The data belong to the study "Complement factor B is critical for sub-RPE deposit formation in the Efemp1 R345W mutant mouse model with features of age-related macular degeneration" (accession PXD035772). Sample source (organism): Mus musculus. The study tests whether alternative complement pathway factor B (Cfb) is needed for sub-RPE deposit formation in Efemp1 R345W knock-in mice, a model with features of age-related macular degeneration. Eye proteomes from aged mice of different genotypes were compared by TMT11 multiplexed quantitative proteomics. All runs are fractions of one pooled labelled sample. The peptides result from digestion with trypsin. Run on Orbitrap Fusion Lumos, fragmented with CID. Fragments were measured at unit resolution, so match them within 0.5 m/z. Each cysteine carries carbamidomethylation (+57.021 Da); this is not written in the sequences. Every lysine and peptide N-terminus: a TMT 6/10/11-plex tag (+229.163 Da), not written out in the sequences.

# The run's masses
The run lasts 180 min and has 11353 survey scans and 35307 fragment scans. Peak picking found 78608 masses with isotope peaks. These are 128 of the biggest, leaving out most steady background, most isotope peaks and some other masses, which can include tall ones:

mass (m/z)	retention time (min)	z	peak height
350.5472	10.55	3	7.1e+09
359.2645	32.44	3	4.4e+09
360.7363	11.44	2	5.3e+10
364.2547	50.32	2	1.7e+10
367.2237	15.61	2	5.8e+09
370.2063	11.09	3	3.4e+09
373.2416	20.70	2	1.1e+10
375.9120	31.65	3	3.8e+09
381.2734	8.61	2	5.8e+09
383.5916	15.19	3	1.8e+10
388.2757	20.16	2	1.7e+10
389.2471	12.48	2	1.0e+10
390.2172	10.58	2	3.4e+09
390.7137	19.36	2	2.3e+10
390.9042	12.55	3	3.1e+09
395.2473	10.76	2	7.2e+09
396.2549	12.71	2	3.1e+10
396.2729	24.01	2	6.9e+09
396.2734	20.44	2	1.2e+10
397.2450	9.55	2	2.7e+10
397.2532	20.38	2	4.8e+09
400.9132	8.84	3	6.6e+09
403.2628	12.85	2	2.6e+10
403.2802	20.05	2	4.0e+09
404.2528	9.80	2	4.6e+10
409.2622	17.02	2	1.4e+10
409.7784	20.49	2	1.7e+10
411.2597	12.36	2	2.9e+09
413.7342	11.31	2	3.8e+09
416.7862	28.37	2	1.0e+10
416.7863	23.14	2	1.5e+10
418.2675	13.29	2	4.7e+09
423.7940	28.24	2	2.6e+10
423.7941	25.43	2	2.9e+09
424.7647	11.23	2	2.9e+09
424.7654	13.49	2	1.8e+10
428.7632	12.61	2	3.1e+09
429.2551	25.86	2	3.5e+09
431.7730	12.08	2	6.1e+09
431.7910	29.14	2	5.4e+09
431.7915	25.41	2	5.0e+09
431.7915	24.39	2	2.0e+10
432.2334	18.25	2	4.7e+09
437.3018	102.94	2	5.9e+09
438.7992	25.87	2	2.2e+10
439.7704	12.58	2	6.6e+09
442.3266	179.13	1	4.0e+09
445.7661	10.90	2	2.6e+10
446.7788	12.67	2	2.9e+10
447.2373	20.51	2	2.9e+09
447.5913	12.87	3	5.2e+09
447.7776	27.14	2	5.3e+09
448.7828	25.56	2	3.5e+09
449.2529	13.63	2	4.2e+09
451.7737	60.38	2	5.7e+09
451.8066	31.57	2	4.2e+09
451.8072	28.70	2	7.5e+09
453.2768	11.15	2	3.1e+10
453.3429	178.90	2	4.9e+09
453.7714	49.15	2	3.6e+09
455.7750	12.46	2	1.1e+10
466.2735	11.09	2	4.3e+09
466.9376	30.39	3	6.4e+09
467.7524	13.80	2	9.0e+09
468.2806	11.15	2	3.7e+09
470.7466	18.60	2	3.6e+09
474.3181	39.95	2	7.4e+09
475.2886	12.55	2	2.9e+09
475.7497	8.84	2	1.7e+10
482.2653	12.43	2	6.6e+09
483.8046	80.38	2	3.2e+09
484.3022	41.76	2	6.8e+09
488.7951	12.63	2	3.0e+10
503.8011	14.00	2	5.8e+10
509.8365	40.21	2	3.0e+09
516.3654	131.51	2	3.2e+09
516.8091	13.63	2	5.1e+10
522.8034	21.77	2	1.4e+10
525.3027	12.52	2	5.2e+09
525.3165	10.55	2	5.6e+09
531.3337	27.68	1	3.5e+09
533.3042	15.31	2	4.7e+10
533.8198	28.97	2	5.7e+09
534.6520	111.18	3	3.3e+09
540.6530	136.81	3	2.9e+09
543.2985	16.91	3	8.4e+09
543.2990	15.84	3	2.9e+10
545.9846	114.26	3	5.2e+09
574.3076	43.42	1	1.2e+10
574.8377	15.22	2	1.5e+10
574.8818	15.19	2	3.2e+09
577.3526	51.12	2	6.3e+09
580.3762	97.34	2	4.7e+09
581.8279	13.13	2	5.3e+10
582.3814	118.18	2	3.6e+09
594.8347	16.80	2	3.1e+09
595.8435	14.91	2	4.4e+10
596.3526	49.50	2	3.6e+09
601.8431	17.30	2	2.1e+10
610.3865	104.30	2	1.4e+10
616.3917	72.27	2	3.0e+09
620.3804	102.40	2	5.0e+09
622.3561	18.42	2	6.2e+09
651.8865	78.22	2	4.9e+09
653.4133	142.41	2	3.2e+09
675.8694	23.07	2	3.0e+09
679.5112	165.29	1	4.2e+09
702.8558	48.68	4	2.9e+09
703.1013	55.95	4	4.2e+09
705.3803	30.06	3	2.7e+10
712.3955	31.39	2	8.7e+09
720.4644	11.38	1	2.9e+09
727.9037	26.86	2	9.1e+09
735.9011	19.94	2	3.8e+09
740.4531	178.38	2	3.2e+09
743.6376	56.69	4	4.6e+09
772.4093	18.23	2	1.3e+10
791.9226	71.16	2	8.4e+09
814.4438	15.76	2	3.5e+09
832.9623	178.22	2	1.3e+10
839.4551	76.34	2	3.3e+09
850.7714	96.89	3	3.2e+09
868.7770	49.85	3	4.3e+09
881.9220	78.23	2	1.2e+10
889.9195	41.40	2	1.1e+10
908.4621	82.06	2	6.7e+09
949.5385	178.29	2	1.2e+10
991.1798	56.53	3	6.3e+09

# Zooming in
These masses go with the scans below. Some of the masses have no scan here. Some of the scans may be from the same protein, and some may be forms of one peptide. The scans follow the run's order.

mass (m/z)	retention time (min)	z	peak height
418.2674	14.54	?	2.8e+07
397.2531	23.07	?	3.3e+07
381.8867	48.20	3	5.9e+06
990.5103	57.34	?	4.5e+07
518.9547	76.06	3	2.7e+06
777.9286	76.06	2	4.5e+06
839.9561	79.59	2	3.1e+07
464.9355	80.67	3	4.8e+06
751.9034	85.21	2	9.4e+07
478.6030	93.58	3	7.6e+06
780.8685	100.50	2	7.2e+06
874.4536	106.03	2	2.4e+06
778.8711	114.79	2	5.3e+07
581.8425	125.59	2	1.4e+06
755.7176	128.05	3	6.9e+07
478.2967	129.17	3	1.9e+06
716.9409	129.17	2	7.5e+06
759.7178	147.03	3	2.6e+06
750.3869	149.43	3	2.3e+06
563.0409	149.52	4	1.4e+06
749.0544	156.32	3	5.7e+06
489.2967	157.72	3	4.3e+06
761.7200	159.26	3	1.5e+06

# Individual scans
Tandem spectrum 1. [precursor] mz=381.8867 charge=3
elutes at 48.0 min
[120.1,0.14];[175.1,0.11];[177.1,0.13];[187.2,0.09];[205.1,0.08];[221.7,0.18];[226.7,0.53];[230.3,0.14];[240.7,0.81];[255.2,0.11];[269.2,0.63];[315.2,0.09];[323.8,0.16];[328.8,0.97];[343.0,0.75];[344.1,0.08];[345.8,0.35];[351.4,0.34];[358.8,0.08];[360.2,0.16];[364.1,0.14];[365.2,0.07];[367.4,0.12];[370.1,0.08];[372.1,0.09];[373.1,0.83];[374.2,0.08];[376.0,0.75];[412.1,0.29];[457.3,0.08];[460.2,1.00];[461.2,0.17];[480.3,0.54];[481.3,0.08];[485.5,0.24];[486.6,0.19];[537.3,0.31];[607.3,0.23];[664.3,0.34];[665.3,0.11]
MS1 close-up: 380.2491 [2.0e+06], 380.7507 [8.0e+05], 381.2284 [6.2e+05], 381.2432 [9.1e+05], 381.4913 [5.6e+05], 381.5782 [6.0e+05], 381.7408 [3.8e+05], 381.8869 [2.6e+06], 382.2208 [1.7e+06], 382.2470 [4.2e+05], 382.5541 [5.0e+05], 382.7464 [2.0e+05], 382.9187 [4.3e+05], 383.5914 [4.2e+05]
Candidate sequences:
  IHGFSPTR 99%
Protein: Alpha-1B-glycoprotein (A1bg, Q19LI2)
Marked peaks: 175.1 -> y1, 373.1 -> y3, 187.2 -> y3++, 460.2 -> y4, 607.3 -> y5, 664.3 -> y6, 480.3 -> b2, 240.7 -> b2++, 537.3 -> b3, 269.2 -> b3++, 343.0 -> b4++, 485.5 -> b7++, 221.7 -> y4-H2O++, 323.8 -> y6-H2O++, 315.2 -> a1, 376.0 -> parent-H2O+++, 120.1 -> immonium F, 374.2 -> y3 13C, 461.2 -> y4 13C, 481.3 -> b2 13C, 665.3 -> y6 13C

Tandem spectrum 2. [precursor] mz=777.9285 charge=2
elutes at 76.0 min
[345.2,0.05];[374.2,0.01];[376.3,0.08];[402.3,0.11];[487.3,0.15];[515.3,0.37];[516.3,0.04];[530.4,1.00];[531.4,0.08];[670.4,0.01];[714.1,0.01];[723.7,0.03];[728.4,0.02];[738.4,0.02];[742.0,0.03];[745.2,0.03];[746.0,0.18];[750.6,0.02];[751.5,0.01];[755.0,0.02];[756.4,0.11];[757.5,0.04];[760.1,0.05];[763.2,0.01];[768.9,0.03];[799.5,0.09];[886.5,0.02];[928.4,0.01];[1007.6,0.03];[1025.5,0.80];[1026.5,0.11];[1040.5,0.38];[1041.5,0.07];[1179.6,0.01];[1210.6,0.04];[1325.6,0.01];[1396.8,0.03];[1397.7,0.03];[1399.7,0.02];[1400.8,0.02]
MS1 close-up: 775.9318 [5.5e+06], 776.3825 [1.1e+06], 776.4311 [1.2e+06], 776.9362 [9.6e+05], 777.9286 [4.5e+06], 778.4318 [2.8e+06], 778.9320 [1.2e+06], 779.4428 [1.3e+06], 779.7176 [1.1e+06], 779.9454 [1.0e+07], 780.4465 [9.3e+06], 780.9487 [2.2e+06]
Candidate sequences:
  DGIPGSPGDPGK 99%
Protein: Collagen alpha-3(VI) chain (Col6a3, E9PWQ3)
Marked peaks: 376.3 -> y1, 530.4 -> y3, 799.5 -> y6, 1040.5 -> y9, 1210.6 -> y11, 345.2 -> b1, 402.3 -> b2, 515.3 -> b3, 756.4 -> b6, 1025.5 -> b9, 1179.6 -> b11, 738.4 -> b6-H2O, 1007.6 -> b9-H2O, 487.3 -> a3, 768.9 -> parent-H2O++, 516.3 -> b3 13C, 531.4 -> y3 13C, 757.5 -> b6 13C, 1026.5 -> b9 13C, 1041.5 -> y9 13C

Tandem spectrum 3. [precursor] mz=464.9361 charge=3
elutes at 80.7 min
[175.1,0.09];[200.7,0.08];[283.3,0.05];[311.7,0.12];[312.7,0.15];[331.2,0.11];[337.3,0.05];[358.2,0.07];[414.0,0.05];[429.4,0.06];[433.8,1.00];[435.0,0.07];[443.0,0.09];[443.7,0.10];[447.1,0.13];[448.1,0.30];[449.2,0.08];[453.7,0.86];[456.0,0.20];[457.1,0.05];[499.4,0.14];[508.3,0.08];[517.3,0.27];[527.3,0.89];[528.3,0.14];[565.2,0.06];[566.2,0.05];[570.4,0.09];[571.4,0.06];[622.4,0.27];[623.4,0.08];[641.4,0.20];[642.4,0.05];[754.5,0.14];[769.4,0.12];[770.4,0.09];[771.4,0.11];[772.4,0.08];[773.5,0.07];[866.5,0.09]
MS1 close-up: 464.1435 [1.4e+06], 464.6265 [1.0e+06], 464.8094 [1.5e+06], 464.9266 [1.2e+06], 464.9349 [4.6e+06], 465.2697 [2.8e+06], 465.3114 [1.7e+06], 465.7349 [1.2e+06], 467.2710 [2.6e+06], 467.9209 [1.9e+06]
Candidate sequences:
  TPVPFGGPHVR 99%
Protein: Myozenin-3 (Myoz3, Q8R4E4)
Marked peaks: 175.1 -> y1, 508.3 -> y4, 565.2 -> y5, 283.3 -> y5++, 622.4 -> y6, 311.7 -> y6++, 769.4 -> y7, 866.5 -> y8, 433.8 -> y8++, 331.2 -> b1, 527.3 -> b3, 312.7 -> b4++, 771.4 -> b5, 443.7 -> b7++, 499.4 -> a3, 528.3 -> b3 13C, 623.4 -> y6 13C

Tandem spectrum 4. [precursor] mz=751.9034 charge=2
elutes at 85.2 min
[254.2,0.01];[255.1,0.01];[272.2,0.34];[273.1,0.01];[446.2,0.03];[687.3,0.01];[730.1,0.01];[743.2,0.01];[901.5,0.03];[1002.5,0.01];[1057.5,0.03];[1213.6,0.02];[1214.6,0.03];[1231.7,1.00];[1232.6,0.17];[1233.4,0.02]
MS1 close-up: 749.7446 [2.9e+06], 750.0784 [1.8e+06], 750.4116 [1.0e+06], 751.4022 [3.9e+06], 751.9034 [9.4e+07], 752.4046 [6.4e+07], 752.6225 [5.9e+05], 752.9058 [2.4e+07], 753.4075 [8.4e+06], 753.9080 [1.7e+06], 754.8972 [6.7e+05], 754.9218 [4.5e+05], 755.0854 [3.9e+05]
Candidate sequences:
  TDLQTITNDPR 99%
Protein: Collagen alpha-3(VI) chain (Col6a3, E9PWQ3)
Marked peaks: 272.2 -> y2, 1057.5 -> y9, 446.2 -> b2, 687.3 -> b4, 901.5 -> b6, 1002.5 -> b7, 1231.7 -> b9, 254.2 -> y2-H2O, 1213.6 -> b9-H2O, 1214.6 -> b9-NH3, 1232.6 -> b9 13C

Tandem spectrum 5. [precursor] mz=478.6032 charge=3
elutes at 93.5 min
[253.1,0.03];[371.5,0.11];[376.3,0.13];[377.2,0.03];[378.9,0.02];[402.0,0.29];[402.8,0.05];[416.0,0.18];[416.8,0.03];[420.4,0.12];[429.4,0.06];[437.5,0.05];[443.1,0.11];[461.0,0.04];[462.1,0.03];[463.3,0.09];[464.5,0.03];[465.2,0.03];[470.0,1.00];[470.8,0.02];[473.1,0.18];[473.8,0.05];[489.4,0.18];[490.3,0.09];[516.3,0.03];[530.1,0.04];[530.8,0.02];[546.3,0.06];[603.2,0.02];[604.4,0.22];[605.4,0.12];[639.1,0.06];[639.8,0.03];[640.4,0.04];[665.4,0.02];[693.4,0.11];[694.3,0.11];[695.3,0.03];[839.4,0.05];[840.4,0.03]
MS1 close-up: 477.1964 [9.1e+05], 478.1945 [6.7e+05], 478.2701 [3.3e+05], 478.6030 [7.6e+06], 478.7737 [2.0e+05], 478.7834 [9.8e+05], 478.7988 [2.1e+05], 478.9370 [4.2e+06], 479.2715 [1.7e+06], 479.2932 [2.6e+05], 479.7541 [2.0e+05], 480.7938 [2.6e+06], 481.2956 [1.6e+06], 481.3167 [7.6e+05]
Candidate sequences:
  VGCFHDLK 98%
Protein: Protein PTHB1 (Bbs9, Q811G0)
Marked peaks: 376.3 -> y1, 489.4 -> y2, 604.4 -> y3, 371.5 -> y4++, 546.3 -> b3, 693.4 -> b4, 416.0 -> b5++, 377.2 -> y1 13C

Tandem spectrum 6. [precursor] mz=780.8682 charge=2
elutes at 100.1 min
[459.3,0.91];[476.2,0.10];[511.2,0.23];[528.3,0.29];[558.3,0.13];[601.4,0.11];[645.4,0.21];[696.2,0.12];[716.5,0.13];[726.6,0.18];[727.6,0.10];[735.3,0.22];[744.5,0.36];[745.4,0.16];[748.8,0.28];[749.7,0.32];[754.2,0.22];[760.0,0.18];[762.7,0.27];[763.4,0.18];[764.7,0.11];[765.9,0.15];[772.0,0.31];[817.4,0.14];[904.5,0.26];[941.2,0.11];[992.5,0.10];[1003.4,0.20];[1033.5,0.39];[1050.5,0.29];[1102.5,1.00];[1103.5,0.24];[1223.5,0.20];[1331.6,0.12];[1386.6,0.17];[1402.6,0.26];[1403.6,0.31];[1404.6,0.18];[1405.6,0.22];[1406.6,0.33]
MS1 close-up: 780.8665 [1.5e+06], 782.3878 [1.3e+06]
Candidate sequences:
  GGDVSVCEW(+3.99)YR 90%
Protein: Cytochrome c oxidase subunit 6B1 (Cox6b1, P56391)
Marked peaks: 528.3 -> y3, 817.4 -> y5, 1003.4 -> y7, 1102.5 -> y8, 459.3 -> b3, 558.3 -> b4, 645.4 -> b5, 744.5 -> b6, 904.5 -> b7, 1033.5 -> b8, 1223.5 -> b9, 1386.6 -> b10, 511.2 -> y3-NH3, 716.5 -> a6, 772.0 -> parent-H2O++, 745.4 -> b6 13C, 1103.5 -> y8 13C

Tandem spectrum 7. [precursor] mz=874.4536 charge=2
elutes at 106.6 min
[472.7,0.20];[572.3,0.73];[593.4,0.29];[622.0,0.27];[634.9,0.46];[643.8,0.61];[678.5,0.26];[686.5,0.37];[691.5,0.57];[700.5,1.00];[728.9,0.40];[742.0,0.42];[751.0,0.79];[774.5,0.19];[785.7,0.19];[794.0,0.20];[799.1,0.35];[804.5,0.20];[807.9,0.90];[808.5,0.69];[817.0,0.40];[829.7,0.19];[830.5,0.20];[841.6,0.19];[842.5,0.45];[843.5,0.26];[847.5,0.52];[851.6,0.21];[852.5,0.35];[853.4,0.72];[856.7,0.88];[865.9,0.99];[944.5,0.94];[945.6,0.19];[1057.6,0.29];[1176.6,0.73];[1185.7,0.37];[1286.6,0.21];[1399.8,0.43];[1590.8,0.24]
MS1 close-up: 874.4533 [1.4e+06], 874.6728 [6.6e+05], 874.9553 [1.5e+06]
Candidate sequences:
  NIDRTDLQTITND 99%
Protein: Collagen alpha-3(VI) chain (Col6a3, E9PWQ3)
Marked peaks: 691.5 -> y6, 804.5 -> y7, 1176.6 -> y10, 572.3 -> b3, 944.5 -> b6, 472.7 -> b6++, 1057.6 -> b7, 1185.7 -> b8, 593.4 -> b8++, 1286.6 -> b9, 643.8 -> b9++, 1399.8 -> b10, 751.0 -> b11++, 700.5 -> a4 or b10++, 945.6 -> b6 13C

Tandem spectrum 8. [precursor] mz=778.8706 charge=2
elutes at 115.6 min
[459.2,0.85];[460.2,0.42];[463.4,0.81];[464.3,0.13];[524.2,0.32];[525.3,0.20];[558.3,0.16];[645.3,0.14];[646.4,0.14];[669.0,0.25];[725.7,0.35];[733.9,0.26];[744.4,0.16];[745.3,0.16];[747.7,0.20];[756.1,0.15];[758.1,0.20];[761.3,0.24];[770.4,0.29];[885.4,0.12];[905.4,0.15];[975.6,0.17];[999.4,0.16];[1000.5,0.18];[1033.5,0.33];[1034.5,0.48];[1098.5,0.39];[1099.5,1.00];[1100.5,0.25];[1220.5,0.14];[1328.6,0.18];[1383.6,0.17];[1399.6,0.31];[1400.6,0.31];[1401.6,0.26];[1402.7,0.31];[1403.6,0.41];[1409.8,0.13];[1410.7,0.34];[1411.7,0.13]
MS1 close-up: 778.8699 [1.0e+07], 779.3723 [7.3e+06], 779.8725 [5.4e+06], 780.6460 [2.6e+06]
Compared with scan 6, this peptide measures about 4.00 Da lighter. The peaks in common include that scan's b3, b4, b5, b6 and b8. Moved by the same mass: scan 6's y3 to 524.2, y7 to 999.4, y8 to 1098.5.
Candidate sequences:
  GGDVSVCEWYR 99%
Protein: Cytochrome c oxidase subunit 6B1 (Cox6b1, P56391)
Marked peaks: 524.2 -> y3, 999.4 -> y7, 1098.5 -> y8, 459.2 -> b3, 558.3 -> b4, 645.3 -> b5, 744.4 -> b6, 1033.5 -> b8

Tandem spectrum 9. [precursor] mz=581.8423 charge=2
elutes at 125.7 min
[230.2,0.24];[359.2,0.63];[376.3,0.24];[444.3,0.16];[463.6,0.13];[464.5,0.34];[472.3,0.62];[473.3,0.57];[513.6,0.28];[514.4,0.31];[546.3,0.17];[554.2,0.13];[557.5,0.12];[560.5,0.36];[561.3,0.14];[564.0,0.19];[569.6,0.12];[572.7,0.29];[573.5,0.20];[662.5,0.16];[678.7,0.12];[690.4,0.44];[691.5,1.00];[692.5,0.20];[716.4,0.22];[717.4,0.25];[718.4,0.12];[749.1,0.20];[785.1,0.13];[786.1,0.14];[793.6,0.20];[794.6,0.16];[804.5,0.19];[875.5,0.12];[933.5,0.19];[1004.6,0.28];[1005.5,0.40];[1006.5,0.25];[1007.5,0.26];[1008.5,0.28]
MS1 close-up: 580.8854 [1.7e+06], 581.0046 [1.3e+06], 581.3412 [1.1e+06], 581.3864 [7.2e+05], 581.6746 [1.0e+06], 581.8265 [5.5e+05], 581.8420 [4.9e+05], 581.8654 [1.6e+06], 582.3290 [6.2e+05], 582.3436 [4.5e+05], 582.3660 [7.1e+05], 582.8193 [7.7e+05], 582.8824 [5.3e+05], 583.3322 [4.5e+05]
Candidate sequences:
  ALFENAIR 95%
Protein: Nuclear exosome regulator NRDE2 (Nrde2, Q80XC6)
Marked peaks: 359.2 -> y3, 473.3 -> y4, 561.3 -> b3, 690.4 -> b4, 804.5 -> b5, 875.5 -> b6, 662.5 -> a4, 572.7 -> parent-H2O++

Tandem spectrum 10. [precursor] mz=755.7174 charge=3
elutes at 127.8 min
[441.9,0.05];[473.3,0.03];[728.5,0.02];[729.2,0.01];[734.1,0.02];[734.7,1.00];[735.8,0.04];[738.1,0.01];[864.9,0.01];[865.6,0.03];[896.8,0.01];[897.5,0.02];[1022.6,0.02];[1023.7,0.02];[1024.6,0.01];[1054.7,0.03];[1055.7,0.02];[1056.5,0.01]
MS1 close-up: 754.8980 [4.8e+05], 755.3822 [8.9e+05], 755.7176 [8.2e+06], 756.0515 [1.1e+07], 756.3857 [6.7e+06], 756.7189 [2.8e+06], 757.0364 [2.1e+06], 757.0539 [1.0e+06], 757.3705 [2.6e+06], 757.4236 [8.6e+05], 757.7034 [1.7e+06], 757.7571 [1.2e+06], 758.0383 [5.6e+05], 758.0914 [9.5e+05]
Candidate sequences:
  GADIM(+15.99)YTGTLDCW(+3.99)RK 40%
Protein: ADP/ATP translocase 1 (Slc25a4, P48962), if the peptide is right
Marked peaks: 441.9 -> y4++, 473.3 -> b3, 1054.7 -> b8, 865.6 -> y4-NH3, 1055.7 -> b8 13C

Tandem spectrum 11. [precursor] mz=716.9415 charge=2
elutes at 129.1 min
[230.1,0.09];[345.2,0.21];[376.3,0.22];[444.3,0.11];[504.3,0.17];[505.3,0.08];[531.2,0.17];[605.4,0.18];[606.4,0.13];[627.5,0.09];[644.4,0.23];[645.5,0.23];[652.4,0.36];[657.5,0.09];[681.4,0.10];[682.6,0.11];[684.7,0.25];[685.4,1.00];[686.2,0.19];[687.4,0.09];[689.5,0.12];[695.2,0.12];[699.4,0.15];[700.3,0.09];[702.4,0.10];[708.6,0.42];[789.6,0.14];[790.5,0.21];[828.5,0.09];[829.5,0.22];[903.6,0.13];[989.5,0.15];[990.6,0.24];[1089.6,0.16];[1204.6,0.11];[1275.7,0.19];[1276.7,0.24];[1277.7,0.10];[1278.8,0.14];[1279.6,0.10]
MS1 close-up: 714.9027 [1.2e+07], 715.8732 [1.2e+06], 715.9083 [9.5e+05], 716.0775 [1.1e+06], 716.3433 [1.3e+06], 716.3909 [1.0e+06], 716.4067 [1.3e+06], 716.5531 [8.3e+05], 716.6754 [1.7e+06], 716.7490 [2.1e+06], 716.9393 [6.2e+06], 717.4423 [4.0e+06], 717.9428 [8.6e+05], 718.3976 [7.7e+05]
Candidate sequences:
  DVSLALTQK 99%
Protein: Collagen alpha-3(VI) chain (Col6a3, E9PWQ3)
Marked peaks: 376.3 -> y1, 504.3 -> y2, 605.4 -> y3, 789.6 -> y5, 989.5 -> y7, 345.2 -> b1, 444.3 -> b2, 531.2 -> b3, 644.4 -> b4, 828.5 -> b6

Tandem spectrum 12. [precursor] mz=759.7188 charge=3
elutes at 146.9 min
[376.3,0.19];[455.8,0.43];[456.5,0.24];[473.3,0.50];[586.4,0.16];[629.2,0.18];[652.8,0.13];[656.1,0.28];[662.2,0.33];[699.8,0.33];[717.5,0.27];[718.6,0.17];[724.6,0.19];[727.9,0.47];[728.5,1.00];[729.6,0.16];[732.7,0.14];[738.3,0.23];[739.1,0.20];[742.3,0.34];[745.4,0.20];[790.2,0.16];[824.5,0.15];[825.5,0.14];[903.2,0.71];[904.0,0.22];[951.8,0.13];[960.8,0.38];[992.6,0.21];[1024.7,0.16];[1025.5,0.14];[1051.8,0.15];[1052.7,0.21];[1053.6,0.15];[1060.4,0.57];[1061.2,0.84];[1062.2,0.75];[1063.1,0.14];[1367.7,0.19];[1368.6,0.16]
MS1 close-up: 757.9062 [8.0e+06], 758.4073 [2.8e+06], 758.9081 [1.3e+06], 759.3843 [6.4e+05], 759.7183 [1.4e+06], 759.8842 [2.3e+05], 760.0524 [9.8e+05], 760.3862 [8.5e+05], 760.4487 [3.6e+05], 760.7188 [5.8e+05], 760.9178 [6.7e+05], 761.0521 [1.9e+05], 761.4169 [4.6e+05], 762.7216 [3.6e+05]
Candidate sequences:
  GADIMYTGTLDCW(+31.99)RK 85%
Protein: ADP/ATP translocase 1 (Slc25a4, P48962)
Marked peaks: 376.3 -> y1, 455.8 -> y4++, 1025.5 -> y5, 699.8 -> y9++, 903.2 -> y12++, 960.8 -> y13++, 473.3 -> b3, 586.4 -> b4, 717.5 -> b5, 1367.7 -> b11, 951.8 -> b14++ or y13-H2O++, 718.6 -> b5 13C, 1368.6 -> b11 13C

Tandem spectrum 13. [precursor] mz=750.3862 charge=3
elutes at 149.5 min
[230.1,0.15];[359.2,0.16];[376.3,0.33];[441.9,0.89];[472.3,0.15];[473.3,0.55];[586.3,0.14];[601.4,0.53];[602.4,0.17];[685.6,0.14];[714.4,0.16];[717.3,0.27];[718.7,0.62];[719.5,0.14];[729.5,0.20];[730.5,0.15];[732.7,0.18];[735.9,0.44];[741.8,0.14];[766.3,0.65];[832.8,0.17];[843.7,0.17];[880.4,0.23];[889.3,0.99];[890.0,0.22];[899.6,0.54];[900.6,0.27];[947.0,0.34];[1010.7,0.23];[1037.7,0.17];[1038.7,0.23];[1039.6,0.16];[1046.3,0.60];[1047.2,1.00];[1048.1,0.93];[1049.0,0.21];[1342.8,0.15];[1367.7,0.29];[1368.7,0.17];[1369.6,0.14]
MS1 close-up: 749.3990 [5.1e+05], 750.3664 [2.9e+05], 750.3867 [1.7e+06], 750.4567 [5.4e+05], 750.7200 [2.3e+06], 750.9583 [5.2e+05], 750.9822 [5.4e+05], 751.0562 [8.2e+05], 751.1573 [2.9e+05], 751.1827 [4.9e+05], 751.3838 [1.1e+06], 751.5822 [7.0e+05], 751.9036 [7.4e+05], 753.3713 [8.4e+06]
Relative to scan 12, this peptide measures about 28.00 Da lighter. The peaks in common include scan 12's b3, b4, b5, b11 and y1. Shifted by that mass, divided by the ion's charge: that scan's y4++ to 441.9, y9++ to 685.6, y12++ to 889.3.
Candidate sequences:
  GADIMYTGTLDCW(+3.99)RK 85%
Protein: ADP/ATP translocase 1 (Slc25a4, P48962)
Marked peaks: 376.3 -> y1, 441.9 -> y4++, 685.6 -> y9++, 832.8 -> y11++, 889.3 -> y12++, 473.3 -> b3, 586.3 -> b4, 717.3 -> b5, 880.4 -> b6, 1038.7 -> b8, 1367.7 -> b11, 359.2 -> y1-NH3 or b5++, 1039.6 -> b8 13C, 1368.7 -> b11 13C

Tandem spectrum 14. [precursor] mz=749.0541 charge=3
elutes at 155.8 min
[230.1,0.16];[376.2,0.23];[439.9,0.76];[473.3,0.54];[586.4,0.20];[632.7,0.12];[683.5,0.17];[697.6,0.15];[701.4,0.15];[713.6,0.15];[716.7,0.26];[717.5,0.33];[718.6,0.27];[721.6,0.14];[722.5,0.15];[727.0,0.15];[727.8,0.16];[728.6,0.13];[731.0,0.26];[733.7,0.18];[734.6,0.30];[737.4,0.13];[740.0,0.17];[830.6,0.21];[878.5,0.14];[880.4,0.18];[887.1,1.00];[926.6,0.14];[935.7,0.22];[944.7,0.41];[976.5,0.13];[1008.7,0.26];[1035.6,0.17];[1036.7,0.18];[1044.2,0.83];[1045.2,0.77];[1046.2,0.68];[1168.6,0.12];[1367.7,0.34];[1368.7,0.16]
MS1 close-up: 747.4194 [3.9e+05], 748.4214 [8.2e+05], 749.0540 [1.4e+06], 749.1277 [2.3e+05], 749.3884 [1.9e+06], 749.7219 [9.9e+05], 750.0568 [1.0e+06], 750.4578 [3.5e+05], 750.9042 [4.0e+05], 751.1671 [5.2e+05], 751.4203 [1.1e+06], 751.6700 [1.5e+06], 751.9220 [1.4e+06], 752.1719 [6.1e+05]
Against scan 13, the neutral mass is about 4.00 Da lighter. Shared peaks include scan 13's b3, b4, b5, b6, b11 and y1. Moved by the same mass, divided by the ion's charge: scan 13's y4++ to 439.9, y9++ to 683.5, y11++ to 830.6, y12++ to 887.1.
Candidate sequences:
  GADIMYTGTLDCWRK 99%
Protein: ADP/ATP translocase 1 (Slc25a4, P48962)
Marked peaks: 376.2 -> y1, 878.5 -> y4, 439.9 -> y4++, 632.7 -> y8++, 683.5 -> y9++, 830.6 -> y11++, 887.1 -> y12++, 944.7 -> y13++, 473.3 -> b3, 586.4 -> b4, 717.5 -> b5, 880.4 -> b6, 1367.7 -> b11, 701.4 -> y3-NH3, 976.5 -> y5-NH3, 926.6 -> b14-H2O++, 935.7 -> b14++ or y13-H2O++, 1368.7 -> b11 13C

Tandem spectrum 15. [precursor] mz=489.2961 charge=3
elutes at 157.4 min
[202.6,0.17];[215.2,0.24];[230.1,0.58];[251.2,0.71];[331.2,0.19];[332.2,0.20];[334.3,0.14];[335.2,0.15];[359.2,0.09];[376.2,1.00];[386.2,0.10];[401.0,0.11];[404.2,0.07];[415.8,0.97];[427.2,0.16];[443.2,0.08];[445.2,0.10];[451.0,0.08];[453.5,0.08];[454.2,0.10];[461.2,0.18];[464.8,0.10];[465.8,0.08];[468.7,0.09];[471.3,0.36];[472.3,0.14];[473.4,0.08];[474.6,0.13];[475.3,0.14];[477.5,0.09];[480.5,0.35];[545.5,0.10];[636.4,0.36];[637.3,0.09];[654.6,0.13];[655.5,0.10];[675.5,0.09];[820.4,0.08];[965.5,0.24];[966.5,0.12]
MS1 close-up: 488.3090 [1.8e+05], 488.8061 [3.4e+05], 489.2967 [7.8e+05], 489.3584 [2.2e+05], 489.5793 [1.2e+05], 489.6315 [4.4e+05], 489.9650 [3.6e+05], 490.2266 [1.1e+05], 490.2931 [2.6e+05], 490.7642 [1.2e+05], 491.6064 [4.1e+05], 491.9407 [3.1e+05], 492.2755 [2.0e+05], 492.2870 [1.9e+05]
Candidate sequences:
  RDLTDFLK 95%
Protein: Collagen alpha-3(VI) chain (Col6a3, E9PWQ3)
Marked peaks: 376.2 -> y1, 636.4 -> y3, 427.2 -> y5++, 965.5 -> y6, 386.2 -> b1, 251.2 -> b2++, 415.8 -> b5++, 359.2 -> y1-NH3, 471.3 -> y2-H2O, 480.5 -> b6-H2O++, 472.3 -> y2-H2O 13C, 637.3 -> y3 13C, 966.5 -> y6 13C

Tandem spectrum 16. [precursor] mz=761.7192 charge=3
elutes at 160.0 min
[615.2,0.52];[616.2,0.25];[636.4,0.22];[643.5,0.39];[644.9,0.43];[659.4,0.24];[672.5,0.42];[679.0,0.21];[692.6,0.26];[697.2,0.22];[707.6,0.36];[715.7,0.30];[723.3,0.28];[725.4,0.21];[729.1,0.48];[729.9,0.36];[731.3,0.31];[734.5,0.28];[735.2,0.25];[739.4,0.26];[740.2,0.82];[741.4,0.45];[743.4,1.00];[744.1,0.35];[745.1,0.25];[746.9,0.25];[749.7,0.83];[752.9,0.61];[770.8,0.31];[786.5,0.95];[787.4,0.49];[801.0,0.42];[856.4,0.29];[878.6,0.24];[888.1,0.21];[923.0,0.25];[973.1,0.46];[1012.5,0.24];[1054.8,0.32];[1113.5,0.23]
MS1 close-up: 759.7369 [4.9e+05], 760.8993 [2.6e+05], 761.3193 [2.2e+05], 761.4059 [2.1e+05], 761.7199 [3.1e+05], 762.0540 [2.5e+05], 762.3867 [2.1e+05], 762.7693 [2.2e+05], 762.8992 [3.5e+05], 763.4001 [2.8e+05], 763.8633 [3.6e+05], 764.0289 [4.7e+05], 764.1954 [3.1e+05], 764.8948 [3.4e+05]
Candidate sequences:
  ETVINPETGEQIQSW(+3.99)YR 40%
Protein: Dipeptidyl peptidase 3 (Dpp3, Q99KK7), if the peptide is right
Marked peaks: 615.2 -> y4, 743.4 -> y5, 856.4 -> y6, 636.4 -> y10++, 749.7 -> y12++, 672.5 -> b4, 786.5 -> b5, 1012.5 -> b7, 770.8 -> b12++, 878.6 -> b14++, 725.4 -> y5-H2O, 1113.5 -> y8 or b8, 616.2 -> y4 13C, 787.4 -> b5 13C

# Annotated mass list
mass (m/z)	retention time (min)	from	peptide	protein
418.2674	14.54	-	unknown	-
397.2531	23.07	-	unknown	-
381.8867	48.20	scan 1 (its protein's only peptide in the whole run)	IHGFSPTR	A1bg (rests on one peptide)
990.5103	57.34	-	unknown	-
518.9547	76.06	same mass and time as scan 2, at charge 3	DGIPGSPGDPGK	Col6a3
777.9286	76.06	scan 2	DGIPGSPGDPGK	Col6a3
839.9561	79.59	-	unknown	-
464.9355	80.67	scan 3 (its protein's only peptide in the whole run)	TPVPFGGPHVR	Myoz3 (rests on one peptide)
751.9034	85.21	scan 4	TDLQTITNDPR	Col6a3
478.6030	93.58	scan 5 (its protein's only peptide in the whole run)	VGCFHDLK	Bbs9 (rests on one peptide)
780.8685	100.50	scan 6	GGDVSVCEW(+3.99)YR	Cox6b1
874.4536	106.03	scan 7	NIDRTDLQTITND	Col6a3
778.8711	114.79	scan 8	GGDVSVCEWYR	Cox6b1
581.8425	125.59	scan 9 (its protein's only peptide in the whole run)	ALFENAIR	Nrde2 (rests on one peptide)
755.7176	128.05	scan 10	GADIM(+15.99)YTGTLDCW(+3.99)RK (only a guess)	Slc25a4, if the peptide is right
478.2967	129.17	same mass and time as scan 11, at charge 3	DVSLALTQK	Col6a3
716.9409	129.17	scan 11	DVSLALTQK	Col6a3
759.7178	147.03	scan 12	GADIMYTGTLDCW(+31.99)RK	Slc25a4
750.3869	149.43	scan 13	GADIMYTGTLDCW(+3.99)RK	Slc25a4
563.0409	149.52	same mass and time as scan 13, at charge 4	GADIMYTGTLDCW(+3.99)RK	Slc25a4
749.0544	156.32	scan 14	GADIMYTGTLDCWRK	Slc25a4
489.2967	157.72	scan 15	RDLTDFLK	Col6a3
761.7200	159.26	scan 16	ETVINPETGEQIQSW(+3.99)YR (only a guess)	Dpp3, if the peptide is right

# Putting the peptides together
- Scans 2, 4, 7, 11 and 15: 5 peptides of Collagen alpha-3(VI) chain (Col6a3, E9PWQ3). These scans cover residues 1574-1588, 1758-1766, 2182-2193 and 2569-2576 of its 3284 residues.